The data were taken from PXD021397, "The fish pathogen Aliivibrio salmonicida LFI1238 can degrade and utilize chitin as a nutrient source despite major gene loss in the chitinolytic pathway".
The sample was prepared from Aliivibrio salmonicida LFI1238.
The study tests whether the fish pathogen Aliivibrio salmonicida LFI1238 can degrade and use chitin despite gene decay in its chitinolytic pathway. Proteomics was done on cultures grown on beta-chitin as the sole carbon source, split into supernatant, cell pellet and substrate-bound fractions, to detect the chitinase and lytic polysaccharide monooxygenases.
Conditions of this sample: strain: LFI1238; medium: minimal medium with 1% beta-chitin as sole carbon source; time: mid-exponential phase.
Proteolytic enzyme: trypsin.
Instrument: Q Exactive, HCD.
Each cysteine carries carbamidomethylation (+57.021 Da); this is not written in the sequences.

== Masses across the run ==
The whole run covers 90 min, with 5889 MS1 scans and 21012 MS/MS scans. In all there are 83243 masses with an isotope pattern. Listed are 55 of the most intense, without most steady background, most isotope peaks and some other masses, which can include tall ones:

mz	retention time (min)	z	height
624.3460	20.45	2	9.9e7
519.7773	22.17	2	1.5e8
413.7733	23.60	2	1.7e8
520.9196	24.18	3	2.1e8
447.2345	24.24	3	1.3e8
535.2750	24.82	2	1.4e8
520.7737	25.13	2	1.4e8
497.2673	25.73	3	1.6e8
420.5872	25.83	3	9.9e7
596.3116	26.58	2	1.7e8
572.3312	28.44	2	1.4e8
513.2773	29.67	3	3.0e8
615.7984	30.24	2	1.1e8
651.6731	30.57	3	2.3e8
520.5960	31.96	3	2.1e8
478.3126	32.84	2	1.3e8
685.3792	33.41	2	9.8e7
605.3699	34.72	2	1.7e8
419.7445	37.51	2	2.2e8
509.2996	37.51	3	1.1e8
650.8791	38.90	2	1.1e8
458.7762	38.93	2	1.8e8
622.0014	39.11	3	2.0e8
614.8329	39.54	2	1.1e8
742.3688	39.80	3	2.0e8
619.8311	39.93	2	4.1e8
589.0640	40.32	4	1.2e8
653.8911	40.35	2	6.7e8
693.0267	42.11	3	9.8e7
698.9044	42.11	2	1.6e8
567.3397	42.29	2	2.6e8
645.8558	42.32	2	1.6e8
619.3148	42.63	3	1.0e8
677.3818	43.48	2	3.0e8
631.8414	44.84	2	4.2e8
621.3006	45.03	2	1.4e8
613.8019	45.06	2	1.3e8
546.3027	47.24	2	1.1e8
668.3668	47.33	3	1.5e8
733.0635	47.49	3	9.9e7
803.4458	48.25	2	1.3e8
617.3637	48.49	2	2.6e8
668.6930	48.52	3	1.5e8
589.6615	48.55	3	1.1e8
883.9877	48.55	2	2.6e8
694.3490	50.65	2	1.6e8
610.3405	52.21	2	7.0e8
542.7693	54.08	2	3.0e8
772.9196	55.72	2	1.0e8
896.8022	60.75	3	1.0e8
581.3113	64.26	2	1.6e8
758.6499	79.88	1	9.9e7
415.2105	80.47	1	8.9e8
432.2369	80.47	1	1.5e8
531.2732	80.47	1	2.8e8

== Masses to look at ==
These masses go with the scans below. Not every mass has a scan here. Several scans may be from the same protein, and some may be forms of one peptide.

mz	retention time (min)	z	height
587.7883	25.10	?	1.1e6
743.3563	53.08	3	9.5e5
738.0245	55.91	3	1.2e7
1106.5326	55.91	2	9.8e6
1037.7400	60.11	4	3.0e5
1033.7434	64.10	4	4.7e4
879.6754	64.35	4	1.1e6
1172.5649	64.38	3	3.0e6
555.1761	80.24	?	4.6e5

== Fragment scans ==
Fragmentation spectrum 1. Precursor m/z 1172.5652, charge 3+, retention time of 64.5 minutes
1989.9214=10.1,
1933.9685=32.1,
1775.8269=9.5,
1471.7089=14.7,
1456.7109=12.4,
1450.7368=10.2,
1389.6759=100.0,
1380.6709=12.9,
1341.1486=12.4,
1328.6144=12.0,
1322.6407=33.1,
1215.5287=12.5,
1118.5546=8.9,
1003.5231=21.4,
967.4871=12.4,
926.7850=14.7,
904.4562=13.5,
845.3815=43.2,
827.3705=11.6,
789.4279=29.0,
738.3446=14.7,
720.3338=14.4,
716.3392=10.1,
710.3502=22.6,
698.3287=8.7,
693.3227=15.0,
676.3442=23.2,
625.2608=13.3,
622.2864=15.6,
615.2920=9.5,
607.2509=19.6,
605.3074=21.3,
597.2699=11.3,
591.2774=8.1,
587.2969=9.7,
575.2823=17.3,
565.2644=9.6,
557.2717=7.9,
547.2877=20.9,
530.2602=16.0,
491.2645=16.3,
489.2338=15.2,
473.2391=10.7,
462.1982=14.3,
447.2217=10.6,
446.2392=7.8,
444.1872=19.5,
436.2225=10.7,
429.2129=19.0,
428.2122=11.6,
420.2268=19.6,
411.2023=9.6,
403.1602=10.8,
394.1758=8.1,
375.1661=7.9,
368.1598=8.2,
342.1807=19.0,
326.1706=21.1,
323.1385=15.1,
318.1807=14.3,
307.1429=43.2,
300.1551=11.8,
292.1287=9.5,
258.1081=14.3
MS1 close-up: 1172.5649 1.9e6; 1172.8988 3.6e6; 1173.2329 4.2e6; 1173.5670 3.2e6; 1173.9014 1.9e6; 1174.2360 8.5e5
Annotated peaks: 1389.6759 is y25++ | 307.1429 is y2 | 1322.6407 is y12 | 1933.9685 is y18 | 789.4279 is y7 | 676.3442 is y6 | 710.3502 is a7 | 1003.5231 is y9 | 605.3074 is y5 | 547.2877 is a6 | 420.2268 is y3 | 342.1807 is internal-PPF | 429.2129 is b4-H2O | 575.2823 is b6 | 491.2645 is y4 | 738.3446 is b7 | 720.3338 is b7-H2O | 258.1081 is internal-EGA | 318.1807 is b3 | 904.4562 is y8 | 1380.6709 is y25-H2O++ | 967.4871 is y18++ | 1341.1486 is y24++ | 300.1551 is internal-GIE | 447.2217 is b4 | 1450.7368 is y13 | 716.3392 is internal-PPFSWT | 292.1287 is internal-GAY | 615.2920 is internal-PPFSW | 1118.5546 is y10 | 557.2717 is b6-H2O | 375.1661 is internal-SWT
Ranked matches:
#1 FGIEGAYPPFSWTEPSGELKGFDVDIANALCK (confident, 99%)

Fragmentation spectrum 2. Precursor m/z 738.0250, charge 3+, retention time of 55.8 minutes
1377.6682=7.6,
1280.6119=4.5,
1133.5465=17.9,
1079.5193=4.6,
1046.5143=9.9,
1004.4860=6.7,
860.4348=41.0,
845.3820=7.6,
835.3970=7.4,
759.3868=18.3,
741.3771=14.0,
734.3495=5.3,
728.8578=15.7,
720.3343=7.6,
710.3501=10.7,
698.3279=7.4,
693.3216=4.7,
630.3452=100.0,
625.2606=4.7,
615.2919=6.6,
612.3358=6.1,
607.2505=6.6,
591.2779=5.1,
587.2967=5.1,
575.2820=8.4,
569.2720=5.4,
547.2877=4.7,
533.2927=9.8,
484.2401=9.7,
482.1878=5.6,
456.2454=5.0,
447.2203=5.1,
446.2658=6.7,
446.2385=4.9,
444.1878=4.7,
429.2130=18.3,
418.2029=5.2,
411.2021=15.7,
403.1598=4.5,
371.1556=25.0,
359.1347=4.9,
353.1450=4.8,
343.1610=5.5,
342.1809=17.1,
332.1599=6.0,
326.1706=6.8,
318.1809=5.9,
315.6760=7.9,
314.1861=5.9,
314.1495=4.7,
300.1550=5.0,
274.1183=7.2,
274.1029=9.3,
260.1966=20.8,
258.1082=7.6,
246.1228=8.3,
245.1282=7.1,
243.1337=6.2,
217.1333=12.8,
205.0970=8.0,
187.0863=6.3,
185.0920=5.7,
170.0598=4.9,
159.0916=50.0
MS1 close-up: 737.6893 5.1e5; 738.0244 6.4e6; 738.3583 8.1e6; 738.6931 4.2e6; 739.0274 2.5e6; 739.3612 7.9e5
Compared with scan 1, this peptide measures about 1303.62 Da lighter. The peaks in common include scan 1's b3, b4 and b6. Shifted by that mass, divided by the ion's charge: scan 1's y18 to 630.3452 (y6 here), y18++ to 315.6760 (y6++ here).
Annotated peaks: 630.3452 is y6 | 159.0916 is imm. W | 860.4348 is y8 | 371.1556 is internal-EPSG | 260.1966 is y2 | 429.2130 is b4-H2O | 759.3868 is y7 | 1133.5465 is y10 | 342.1809 is internal-PPF | 728.8578 is y13-H2O++ | 741.3771 is y7-H2O | 217.1333 is internal-PF-CO | 1046.5143 is y9 | 533.2927 is y5 | 484.2401 is internal-PSGEL | 274.1029 is internal-SGE | 575.2820 is b6 | 246.1228 is internal-SW-CO | 205.0970 is b2 | 315.6760 is y6++ | 1377.6682 is y12 | 720.3343 is b7-H2O | 258.1082 is internal-EGA | 835.3970 is b8 | 274.1183 is internal-SW | 245.1282 is internal-PF | 1004.4860 is y18++ | 615.2919 is internal-PPFSW | 187.0863 is b2-H2O | 243.1337 is internal-IE | 612.3358 is y6-H2O | 332.1599 is internal-AYP | 318.1809 is b3 | 185.0920 is internal-PS | 447.2203 is b4 | 300.1550 is internal-GIE | 547.2877 is a6 | 1079.5193 is b10 | 1280.6119 is y11
Ranked matches:
#1 FGIEGAYPPFSWTEPSGELK (confident, 99%)

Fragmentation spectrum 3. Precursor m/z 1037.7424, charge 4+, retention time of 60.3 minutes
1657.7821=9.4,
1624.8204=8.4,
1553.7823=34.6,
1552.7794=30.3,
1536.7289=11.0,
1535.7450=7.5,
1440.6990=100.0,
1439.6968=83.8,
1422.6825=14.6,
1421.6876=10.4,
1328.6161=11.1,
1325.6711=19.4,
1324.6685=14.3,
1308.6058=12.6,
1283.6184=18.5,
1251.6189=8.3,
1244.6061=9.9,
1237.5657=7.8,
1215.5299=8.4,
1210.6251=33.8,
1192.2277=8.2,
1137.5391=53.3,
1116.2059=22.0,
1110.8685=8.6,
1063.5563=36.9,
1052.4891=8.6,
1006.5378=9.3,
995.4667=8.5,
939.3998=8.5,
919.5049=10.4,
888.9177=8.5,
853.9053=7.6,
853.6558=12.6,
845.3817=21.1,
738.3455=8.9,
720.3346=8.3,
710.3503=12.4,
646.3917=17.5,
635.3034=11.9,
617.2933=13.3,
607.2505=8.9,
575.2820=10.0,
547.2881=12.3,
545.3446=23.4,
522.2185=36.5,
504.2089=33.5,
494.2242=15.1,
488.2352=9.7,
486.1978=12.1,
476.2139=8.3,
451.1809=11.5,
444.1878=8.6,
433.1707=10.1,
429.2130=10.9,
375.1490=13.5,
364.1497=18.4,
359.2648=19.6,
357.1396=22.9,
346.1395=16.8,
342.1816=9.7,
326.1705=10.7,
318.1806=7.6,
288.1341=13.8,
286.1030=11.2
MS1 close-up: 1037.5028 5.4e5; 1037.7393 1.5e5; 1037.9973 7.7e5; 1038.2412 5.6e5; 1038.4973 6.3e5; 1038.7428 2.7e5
Compared with scan 1, the neutral mass is about 632.27 Da heavier. Shared peaks include scan 1's b3, b6 and b7. Shifted by that mass: scan 1's y2 to 939.3998 (y7 here), y3 to 1052.4891 (y8 here), y5 to 1237.5657 (y10 here), y6 to 1308.6058 (y11 here), y7 to 1421.6876 (y12 here).
Annotated peaks: 1137.5391 is y30+++ | 1283.6184 is y23++ | 1422.6825 is y12 iso1 | 1308.6058 is y11 | 710.3503 is a7 | 547.2881 is a6 | 429.2130 is b4-H2O | 1421.6876 is y12 | 575.2820 is b6 | 1244.6061 is y11-CH4SO | 738.3455 is b7 | 1052.4891 is y8 | 939.3998 is y7 | 720.3346 is b7-H2O | 1251.6189 is y23-CH4SO++ | 1237.5657 is y10 | 318.1806 is b3
Ranked matches:
#1 FGIEGAYPPFSWTEPSGELKGFDVDIANALCKEM[+15.9949]EAR (fairly confident, 90%)
Likely co-fragmented peptide: FTDSAINNFGSSWTWLVK/2 at m/z 1037.01, with 359.2648 is y3 | 364.1497 is b3 | 451.1809 is b4 | 522.2185 is b5 | 545.3446 is y4 | 635.3034 is b6 | 646.3917 is y5 | 919.5049 is y7 | 1006.5378 is y8 | 1063.5563 is y9 | 1210.6251 is y10 | 1324.6685 is y11

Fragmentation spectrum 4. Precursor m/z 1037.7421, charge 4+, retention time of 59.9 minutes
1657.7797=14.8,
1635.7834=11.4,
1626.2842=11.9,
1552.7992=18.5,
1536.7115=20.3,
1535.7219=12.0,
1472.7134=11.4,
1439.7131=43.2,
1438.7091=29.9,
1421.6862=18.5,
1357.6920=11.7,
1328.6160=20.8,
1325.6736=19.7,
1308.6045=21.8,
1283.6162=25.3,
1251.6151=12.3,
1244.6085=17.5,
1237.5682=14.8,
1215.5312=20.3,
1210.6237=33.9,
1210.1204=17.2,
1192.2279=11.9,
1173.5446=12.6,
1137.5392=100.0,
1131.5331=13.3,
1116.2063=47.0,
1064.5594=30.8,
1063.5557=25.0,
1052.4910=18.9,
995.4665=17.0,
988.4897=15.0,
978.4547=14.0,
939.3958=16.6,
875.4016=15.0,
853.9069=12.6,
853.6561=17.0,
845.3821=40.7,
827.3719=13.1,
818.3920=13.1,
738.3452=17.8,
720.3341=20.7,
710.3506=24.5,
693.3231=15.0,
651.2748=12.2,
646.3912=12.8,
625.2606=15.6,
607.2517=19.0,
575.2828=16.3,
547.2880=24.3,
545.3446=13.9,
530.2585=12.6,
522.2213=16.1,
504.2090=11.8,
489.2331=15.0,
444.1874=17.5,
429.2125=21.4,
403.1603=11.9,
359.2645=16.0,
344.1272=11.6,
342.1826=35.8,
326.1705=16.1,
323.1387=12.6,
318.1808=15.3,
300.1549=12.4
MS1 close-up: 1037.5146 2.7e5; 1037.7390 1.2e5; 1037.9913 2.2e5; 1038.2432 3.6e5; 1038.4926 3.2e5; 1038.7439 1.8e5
Same precursor as scan 3 and at about the same time. The peaks in common include scan 3's b7, y7, y8, y10, y11, y12, y23++ and y30+++.
Annotated peaks: 1137.5392 is y30+++ | 342.1826 is internal-PPF | 1283.6162 is y23++ | 710.3506 is a7 | 547.2880 is a6 | 1308.6045 is y11 | 429.2125 is b4-H2O | 720.3341 is b7-H2O | 1536.7115 is y13 | 1052.4910 is y8 | 1421.6862 is y12 | 738.3452 is b7 | 1244.6085 is y11-CH4SO | 939.3958 is y7 | 575.2828 is b6 | 318.1808 is b3 | 988.4897 is y8-CH4SO | 875.4016 is y7-CH4SO | 1237.5682 is y10 | 818.3920 is y14++ | 300.1549 is internal-GIE | 1251.6151 is y23-CH4SO++ | 651.2748 is y5 | 504.2090 is internal-SWTE | 1357.6920 is y12-CH4SO | 1635.7834 is y14 | 1472.7134 is y13-CH4SO
Ranked matches:
#1 FGIEGAYPPFSWTEPSGELKGFDVDIANALCKEM[+15.9949]EAR (fairly confident, 90%)
Likely co-fragmented peptide: FTDSAINNFGSSWTWLVK/2 at m/z 1037.01, with 359.2645 is y3 | 522.2213 is b5 | 545.3446 is y4 | 646.3912 is y5 | 1063.5557 is y9 | 1210.6237 is y10 | 1438.7091 is y12

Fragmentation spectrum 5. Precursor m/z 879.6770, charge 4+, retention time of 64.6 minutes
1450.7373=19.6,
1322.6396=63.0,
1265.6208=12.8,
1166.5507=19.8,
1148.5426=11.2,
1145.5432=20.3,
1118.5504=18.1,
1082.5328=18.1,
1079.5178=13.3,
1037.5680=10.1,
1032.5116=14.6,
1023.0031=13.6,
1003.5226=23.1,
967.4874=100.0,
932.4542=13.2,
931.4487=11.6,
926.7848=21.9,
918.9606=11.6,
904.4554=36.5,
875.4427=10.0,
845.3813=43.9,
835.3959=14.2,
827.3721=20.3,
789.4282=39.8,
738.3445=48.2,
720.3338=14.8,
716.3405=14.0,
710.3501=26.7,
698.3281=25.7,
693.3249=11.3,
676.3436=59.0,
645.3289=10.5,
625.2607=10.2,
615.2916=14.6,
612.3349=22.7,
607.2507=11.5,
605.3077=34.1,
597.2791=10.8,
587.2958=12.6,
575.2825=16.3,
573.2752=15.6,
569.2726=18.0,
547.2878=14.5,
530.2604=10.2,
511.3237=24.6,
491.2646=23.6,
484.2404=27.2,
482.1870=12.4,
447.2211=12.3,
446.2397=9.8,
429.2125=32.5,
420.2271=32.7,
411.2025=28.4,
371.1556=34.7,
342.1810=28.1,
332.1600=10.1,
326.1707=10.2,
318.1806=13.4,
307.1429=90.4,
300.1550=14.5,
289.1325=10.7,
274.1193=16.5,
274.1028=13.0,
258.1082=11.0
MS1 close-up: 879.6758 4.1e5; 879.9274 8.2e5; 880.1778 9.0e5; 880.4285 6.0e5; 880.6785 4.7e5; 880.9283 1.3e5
Same neutral mass as scan 1, at another charge and at about the same time. Shared peaks include that scan's y6, y7, y8, y9, y10, y12, y13 and y18++.
Annotated peaks: 967.4874 is y18++ | 307.1429 is y2 | 1322.6396 is y12 | 676.3436 is y6 | 738.3445 is b7 | 789.4282 is y7 | 904.4554 is y8 | 371.1556 is internal-EPSG | 605.3077 is y5 | 420.2271 is y3 | 429.2125 is b4-H2O | 342.1810 is internal-PPF | 484.2404 is internal-PSGEL | 710.3501 is a7 | 491.2646 is y4 | 1003.5226 is y9 | 612.3349 is internal-PSGELK | 926.7848 is y25+++ | 1166.5507 is b11 | 1450.7373 is y13 | 1118.5504 is y10 | 1082.5328 is y20++ | 274.1193 is internal-SW | 575.2825 is b6 | 720.3338 is b7-H2O | 615.2916 is internal-PPFSW | 547.2878 is a6 | 300.1550 is internal-GIE | 835.3959 is b8 | 716.3405 is internal-PPFSWT | 1023.0031 is y19-H2O++ | 318.1806 is b3 | 1079.5178 is b10 | 932.4542 is b9 | 274.1028 is internal-SGE | 1265.6208 is y11 | 447.2211 is b4 | 918.9606 is y17++ | 1148.5426 is b11-H2O | 258.1082 is internal-EGA | 289.1325 is y2-H2O | 645.3289 is y18+++ | 332.1600 is internal-AYP | 875.4427 is y16++
Ranked matches:
#1 FGIEGAYPPFSWTEPSGELKGFDVDIANALCK (confident, 99%)

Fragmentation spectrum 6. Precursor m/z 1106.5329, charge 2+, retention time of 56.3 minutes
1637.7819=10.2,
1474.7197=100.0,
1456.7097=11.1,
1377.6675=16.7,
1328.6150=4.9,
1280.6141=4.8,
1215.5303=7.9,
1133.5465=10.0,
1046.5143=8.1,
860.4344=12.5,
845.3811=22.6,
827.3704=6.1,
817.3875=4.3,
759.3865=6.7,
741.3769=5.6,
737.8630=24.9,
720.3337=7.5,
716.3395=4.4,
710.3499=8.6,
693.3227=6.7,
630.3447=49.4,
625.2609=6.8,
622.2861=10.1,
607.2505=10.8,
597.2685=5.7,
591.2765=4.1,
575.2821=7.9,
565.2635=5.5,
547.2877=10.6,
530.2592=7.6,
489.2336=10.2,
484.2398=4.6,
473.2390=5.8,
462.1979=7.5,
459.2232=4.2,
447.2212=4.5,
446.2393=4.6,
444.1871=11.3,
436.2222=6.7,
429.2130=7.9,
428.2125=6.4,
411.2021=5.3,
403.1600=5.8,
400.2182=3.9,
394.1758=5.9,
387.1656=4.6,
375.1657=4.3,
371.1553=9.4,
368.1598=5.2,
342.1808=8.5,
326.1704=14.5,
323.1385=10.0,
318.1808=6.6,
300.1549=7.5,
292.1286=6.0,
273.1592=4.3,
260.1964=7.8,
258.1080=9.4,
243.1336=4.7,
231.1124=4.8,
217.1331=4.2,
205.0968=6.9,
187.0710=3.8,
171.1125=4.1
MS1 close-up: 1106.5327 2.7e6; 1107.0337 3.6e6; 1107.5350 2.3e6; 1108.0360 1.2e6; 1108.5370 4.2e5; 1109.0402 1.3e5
The same neutral mass as scan 2, at another charge. Shared peaks include scan 2's y2, y6, y7, y8, y9, y10, y11 and y12.
Annotated peaks: 1474.7197 is y13 | 630.3447 is y6 | 737.8630 is y13++ | 1377.6675 is y12 | 860.4344 is y8 | 1456.7097 is y13-H2O | 547.2877 is a6 | 1637.7819 is y14 | 1133.5465 is y10 | 258.1080 is internal-EGA | 371.1553 is internal-EPSG | 342.1808 is internal-PPF | 1046.5143 is y9 | 429.2130 is b4-H2O | 575.2821 is b6 | 260.1964 is y2 | 300.1549 is internal-GIE | 720.3337 is b7-H2O | 205.0968 is b2 | 759.3865 is y7 | 318.1808 is b3 | 292.1286 is internal-GAY | 741.3769 is y7-H2O | 1280.6141 is y11 | 243.1336 is internal-IE | 484.2398 is internal-PSGEL | 447.2212 is b4 | 716.3395 is internal-PPFSWT | 817.3875 is b8-H2O | 375.1657 is internal-SWT | 171.1125 is internal-GI | 187.0710 is internal-EG
Ranked matches:
#1 FGIEGAYPPFSWTEPSGELK (confident, 99%)

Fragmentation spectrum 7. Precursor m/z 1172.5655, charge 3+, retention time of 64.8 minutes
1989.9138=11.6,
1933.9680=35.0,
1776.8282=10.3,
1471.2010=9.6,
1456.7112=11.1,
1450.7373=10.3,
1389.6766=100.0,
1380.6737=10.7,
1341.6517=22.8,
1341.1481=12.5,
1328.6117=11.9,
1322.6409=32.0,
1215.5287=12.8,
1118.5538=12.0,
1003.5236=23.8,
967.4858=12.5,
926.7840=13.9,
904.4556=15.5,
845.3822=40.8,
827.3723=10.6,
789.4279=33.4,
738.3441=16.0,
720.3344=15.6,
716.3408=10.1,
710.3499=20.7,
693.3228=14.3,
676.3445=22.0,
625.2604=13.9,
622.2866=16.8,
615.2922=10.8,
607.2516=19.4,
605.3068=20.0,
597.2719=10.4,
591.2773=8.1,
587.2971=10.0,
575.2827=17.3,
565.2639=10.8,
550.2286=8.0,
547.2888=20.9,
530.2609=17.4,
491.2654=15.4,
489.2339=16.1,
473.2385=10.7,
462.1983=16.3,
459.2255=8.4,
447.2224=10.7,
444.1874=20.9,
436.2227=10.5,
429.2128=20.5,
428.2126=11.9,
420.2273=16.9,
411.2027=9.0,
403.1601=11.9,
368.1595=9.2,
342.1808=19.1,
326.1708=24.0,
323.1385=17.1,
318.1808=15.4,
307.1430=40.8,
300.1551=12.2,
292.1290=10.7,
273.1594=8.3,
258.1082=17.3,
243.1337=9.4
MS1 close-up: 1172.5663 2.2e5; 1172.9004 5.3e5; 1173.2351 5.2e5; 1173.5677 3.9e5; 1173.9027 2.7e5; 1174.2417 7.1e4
The same precursor as scan 1 and at about the same time. The peaks in common include scan 1's y9, y10, y12, y13, y18, y18++, y24++ and y25++.
Annotated peaks: 1389.6766 is y25++ | 307.1430 is y2 | 1933.9680 is y18 | 789.4279 is y7 | 1322.6409 is y12 | 1003.5236 is y9 | 1341.6517 is y24++ iso1 | 676.3445 is y6 | 547.2888 is a6 | 710.3499 is a7 | 429.2128 is b4-H2O | 605.3068 is y5 | 342.1808 is internal-PPF | 258.1082 is internal-EGA | 575.2827 is b6 | 420.2273 is y3 | 738.3441 is b7 | 720.3344 is b7-H2O | 904.4556 is y8 | 318.1808 is b3 | 491.2654 is y4 | 967.4858 is y18++ | 1341.1481 is y24++ | 300.1551 is internal-GIE | 1118.5538 is y10 | 615.2922 is internal-PPFSW | 447.2224 is b4 | 1380.6737 is y25-H2O++ | 292.1290 is internal-GAY | 1450.7373 is y13 | 716.3408 is internal-PPFSWT | 1471.2010 is y26++ | 243.1337 is internal-IE
Ranked matches:
#1 FGIEGAYPPFSWTEPSGELKGFDVDIANALCK (confident, 99%)

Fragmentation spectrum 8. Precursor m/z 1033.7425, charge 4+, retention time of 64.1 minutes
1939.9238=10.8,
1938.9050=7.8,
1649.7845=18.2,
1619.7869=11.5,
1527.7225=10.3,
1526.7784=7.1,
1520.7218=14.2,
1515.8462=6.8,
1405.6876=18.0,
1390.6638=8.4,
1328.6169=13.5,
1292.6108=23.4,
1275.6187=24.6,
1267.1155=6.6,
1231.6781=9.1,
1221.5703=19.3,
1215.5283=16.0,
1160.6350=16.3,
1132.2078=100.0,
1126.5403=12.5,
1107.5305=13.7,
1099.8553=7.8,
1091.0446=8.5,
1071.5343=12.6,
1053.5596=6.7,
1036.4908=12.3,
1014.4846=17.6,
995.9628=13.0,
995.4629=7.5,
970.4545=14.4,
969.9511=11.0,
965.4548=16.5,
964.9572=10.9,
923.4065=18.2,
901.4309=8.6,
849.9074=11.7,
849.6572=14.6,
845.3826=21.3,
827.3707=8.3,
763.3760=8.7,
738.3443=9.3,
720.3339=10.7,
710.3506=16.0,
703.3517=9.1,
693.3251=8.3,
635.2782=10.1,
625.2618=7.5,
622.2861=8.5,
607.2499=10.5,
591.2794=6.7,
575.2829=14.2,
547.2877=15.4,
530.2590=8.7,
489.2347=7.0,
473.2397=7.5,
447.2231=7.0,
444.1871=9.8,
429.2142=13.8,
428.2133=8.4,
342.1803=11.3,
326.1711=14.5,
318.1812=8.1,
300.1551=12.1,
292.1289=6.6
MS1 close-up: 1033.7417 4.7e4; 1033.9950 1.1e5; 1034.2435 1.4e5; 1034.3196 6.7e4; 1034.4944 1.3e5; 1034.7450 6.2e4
Relative to scan 4, the neutral mass is about 16.00 Da lighter. Recurring here: scan 4's b3, b6 and b7. Moved by the same mass: that scan's y5 to 635.2782, y7 to 923.4065, y8 to 1036.4908, y10 to 1221.5703, y11 to 1292.6108.
Annotated peaks: 1132.2078 is y30+++ | 1275.6187 is y23++ | 1292.6108 is y11 | 1221.5703 is y10 | 923.4065 is y7 | 1405.6876 is y12 | 710.3506 is a7 | 547.2877 is a6 | 970.4545 is y17++ iso1 | 1520.7218 is y13 | 575.2829 is b6 | 429.2142 is b4-H2O | 1107.5305 is y9 | 1036.4908 is y8 | 300.1551 is internal-GIE | 1619.7869 is y14 | 342.1803 is internal-PPF | 969.9511 is y17++ | 1939.9238 is y17 iso1 | 720.3339 is b7-H2O | 635.2782 is y5 | 738.3443 is b7 | 703.3517 is y12++ | 763.3760 is y6 | 1390.6638 is y25++ | 318.1812 is b3 | 1099.8553 is y29+++ | 1938.9050 is y17 | 447.2231 is b4 | 1267.1155 is y23-NH3++ | 292.1289 is internal-GAY
Ranked matches:
#1 FGIEGAYPPFSWTEPSGELKGFDVDIANALCKEMEAR (confident, 99%)

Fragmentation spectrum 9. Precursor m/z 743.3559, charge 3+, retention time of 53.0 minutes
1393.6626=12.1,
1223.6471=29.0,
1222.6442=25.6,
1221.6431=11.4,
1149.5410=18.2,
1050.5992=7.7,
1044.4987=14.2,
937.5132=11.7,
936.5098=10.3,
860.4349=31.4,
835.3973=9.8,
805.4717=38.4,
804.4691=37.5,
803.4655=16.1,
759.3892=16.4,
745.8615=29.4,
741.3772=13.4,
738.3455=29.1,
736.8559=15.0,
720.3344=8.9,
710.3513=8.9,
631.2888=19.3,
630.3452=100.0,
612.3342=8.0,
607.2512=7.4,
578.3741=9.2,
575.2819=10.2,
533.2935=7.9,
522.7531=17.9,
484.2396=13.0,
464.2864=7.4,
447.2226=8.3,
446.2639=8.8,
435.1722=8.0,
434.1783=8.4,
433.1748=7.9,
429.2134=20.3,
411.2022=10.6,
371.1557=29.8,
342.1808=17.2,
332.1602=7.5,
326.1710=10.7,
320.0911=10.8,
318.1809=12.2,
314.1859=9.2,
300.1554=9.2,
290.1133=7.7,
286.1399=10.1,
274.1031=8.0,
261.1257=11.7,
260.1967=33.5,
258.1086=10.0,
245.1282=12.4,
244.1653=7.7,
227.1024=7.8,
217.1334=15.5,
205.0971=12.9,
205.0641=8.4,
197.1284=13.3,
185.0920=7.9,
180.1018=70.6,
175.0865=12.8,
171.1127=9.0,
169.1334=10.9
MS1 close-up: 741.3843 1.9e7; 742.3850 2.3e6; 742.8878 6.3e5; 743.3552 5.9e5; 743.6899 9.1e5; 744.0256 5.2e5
Against scan 2, this peptide measures about 15.99 Da heavier. Shared peaks include scan 2's b4, b6, b8, y2, y5, y6, y7 and y8. Shifted by that mass: that scan's y10 to 1149.5410, y12 to 1393.6626.
Annotated peaks: 630.3452 is y6 | 260.1967 is y2 | 860.4349 is y8 | 371.1557 is internal-EPSG | 745.8615 is y13++ | 738.3455 is b7 | 429.2134 is b4-H2O | 631.2888 is internal-PPFSW[+15.9949] | 1149.5410 is y10 | 522.7531 is y9-H2O++ | 342.1808 is internal-PPF | 759.3892 is y7 | 217.1334 is internal-PF-CO | 736.8559 is y13-H2O++ | 1044.4987 is y9-H2O | 741.3772 is y7-H2O | 484.2396 is internal-PSGEL | 205.0971 is b2 | 245.1282 is internal-PF | 318.1809 is b3 | 1393.6626 is y12 | 575.2819 is b6 | 258.1086 is internal-EGA | 835.3973 is b8 | 300.1554 is internal-GIE | 171.1127 is internal-GI | 710.3513 is a7 | 720.3344 is b7-H2O | 446.2639 is y4 | 447.2226 is b4 | 274.1031 is internal-SGE | 612.3342 is y6-H2O | 433.1748 is internal-W[+15.9949]TE | 533.2935 is y5 | 185.0920 is internal-PS | 227.1024 is internal-EP | 290.1133 is internal-SW[+15.9949] | 332.1602 is internal-AYP
Ranked matches:
#1 FGIEGAYPPFSW[+15.9949]TEPSGELK (leaning, 75%)

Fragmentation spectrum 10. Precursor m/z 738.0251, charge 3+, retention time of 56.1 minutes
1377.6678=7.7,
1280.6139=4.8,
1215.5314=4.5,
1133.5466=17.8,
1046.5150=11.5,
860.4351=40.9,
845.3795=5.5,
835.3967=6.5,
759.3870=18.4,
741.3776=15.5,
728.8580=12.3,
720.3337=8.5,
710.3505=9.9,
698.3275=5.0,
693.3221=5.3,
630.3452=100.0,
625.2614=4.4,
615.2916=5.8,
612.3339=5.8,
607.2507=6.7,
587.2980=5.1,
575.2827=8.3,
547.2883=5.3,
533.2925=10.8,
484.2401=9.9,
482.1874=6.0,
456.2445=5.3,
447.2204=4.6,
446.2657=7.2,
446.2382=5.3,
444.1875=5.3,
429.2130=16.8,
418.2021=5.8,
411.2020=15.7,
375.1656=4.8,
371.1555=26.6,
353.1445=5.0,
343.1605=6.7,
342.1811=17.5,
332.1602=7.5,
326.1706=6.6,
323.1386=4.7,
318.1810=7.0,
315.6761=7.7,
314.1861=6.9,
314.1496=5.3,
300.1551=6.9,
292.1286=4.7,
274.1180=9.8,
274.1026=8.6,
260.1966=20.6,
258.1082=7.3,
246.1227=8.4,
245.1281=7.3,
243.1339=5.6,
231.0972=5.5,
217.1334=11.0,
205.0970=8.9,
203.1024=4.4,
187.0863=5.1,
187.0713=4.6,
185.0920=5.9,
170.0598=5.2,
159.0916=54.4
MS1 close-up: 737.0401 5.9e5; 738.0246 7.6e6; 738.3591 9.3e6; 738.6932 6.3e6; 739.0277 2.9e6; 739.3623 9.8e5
The same precursor as scan 2 and at about the same time. Recurring here: that scan's y6, y6++, y7, y8, y9, y10, y11 and y12.
Annotated peaks: 630.3452 is y6 | 159.0916 is imm. W | 860.4351 is y8 | 371.1555 is internal-EPSG | 260.1966 is y2 | 759.3870 is y7 | 1133.5466 is y10 | 342.1811 is internal-PPF | 429.2130 is b4-H2O | 741.3776 is y7-H2O | 728.8580 is y13-H2O++ | 1046.5150 is y9 | 217.1334 is internal-PF-CO | 533.2925 is y5 | 484.2401 is internal-PSGEL | 274.1180 is internal-SW | 205.0970 is b2 | 274.1026 is internal-SGE | 720.3337 is b7-H2O | 246.1227 is internal-SW-CO | 575.2827 is b6 | 1377.6678 is y12 | 315.6761 is y6++ | 332.1602 is internal-AYP | 245.1281 is internal-PF | 258.1082 is internal-EGA | 318.1810 is b3 | 300.1551 is internal-GIE | 835.3967 is b8 | 185.0920 is internal-PS | 612.3339 is y6-H2O | 615.2916 is internal-PPFSW | 243.1339 is internal-IE | 231.0972 is internal-TE | 547.2883 is a6 | 187.0863 is b2-H2O | 1280.6139 is y11 | 375.1656 is internal-SWT | 292.1286 is internal-GAY | 447.2204 is b4 | 187.0713 is internal-EG | 203.1024 is internal-TE-CO
Ranked matches:
#1 FGIEGAYPPFSWTEPSGELK (confident, 99%)

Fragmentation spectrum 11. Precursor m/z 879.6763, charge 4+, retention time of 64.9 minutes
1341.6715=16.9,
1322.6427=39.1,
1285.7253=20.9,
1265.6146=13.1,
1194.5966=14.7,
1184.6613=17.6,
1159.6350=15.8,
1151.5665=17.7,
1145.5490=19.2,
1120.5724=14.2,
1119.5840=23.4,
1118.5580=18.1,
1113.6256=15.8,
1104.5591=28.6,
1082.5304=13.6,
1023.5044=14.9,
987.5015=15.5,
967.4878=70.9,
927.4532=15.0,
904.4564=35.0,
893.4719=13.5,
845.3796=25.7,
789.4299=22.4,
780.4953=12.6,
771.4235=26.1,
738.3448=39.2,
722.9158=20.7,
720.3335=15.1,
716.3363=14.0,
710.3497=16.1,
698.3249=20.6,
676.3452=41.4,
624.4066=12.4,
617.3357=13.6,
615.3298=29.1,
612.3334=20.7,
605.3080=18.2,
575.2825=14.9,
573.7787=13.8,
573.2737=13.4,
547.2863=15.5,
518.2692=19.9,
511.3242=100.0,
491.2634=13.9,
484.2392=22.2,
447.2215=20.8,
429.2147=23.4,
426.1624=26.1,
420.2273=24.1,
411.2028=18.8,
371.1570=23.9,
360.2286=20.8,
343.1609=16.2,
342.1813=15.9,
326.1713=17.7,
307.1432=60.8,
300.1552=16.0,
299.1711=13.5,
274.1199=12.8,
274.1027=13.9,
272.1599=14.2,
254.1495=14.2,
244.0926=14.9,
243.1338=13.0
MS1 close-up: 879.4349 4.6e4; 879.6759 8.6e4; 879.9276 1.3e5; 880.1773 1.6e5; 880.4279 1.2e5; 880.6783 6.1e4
The same neutral mass as scan 7, at another charge and at about the same time. The peaks in common include scan 7's y4, y5, y6, y7, y8, y10, y12 and y18++.
Annotated peaks: 967.4878 is y18++ | 307.1432 is y2 | 676.3452 is y6 | 738.3448 is b7 | 1322.6427 is y12 | 904.4564 is y8 | 420.2273 is y3 | 371.1570 is internal-EPSG | 429.2147 is b4-H2O | 789.4299 is y7 | 484.2392 is internal-PSGEL | 447.2215 is b4 | 612.3334 is internal-PSGELK | 605.3080 is y5 | 1118.5580 is y10 | 710.3497 is a7 | 300.1552 is internal-GIE | 342.1813 is internal-PPF | 547.2863 is a6 | 720.3335 is b7-H2O | 1023.5044 is y19-NH3++ | 575.2825 is b6 | 716.3363 is internal-PPFSWT | 491.2634 is y4 | 274.1027 is internal-SGE | 1082.5304 is y20++ | 299.1711 is internal-IAN | 1265.6146 is y11
Ranked matches:
#1 FGIEGAYPPFSWTEPSGELKGFDVDIANALCK (fairly confident, 90%)

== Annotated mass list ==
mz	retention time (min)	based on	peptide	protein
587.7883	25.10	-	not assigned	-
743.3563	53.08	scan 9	FGIEGAYPPFSW[+15.9949]TEPSGELK (uncertain)	aotJ, if the peptide is right
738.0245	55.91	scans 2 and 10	FGIEGAYPPFSWTEPSGELK	aotJ
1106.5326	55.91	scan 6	FGIEGAYPPFSWTEPSGELK	aotJ
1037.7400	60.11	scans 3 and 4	FGIEGAYPPFSWTEPSGELKGFDVDIANALCKEM[+15.9949]EAR	aotJ
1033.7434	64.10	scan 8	FGIEGAYPPFSWTEPSGELKGFDVDIANALCKEMEAR	aotJ
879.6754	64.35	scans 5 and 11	FGIEGAYPPFSWTEPSGELKGFDVDIANALCK	aotJ
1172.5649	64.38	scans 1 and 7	FGIEGAYPPFSWTEPSGELKGFDVDIANALCK	aotJ
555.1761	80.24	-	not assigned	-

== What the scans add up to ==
- Scans 1, 2, 3, 4, 5, 6, 7, 8, 10 and 11: 3 peptides of Arginine/ornithine periplasmic binding protein-dependent transporter (aotJ, B6EH61). These scans cover residues 29-65 of its 258 residues. Scan 9 may belong here too.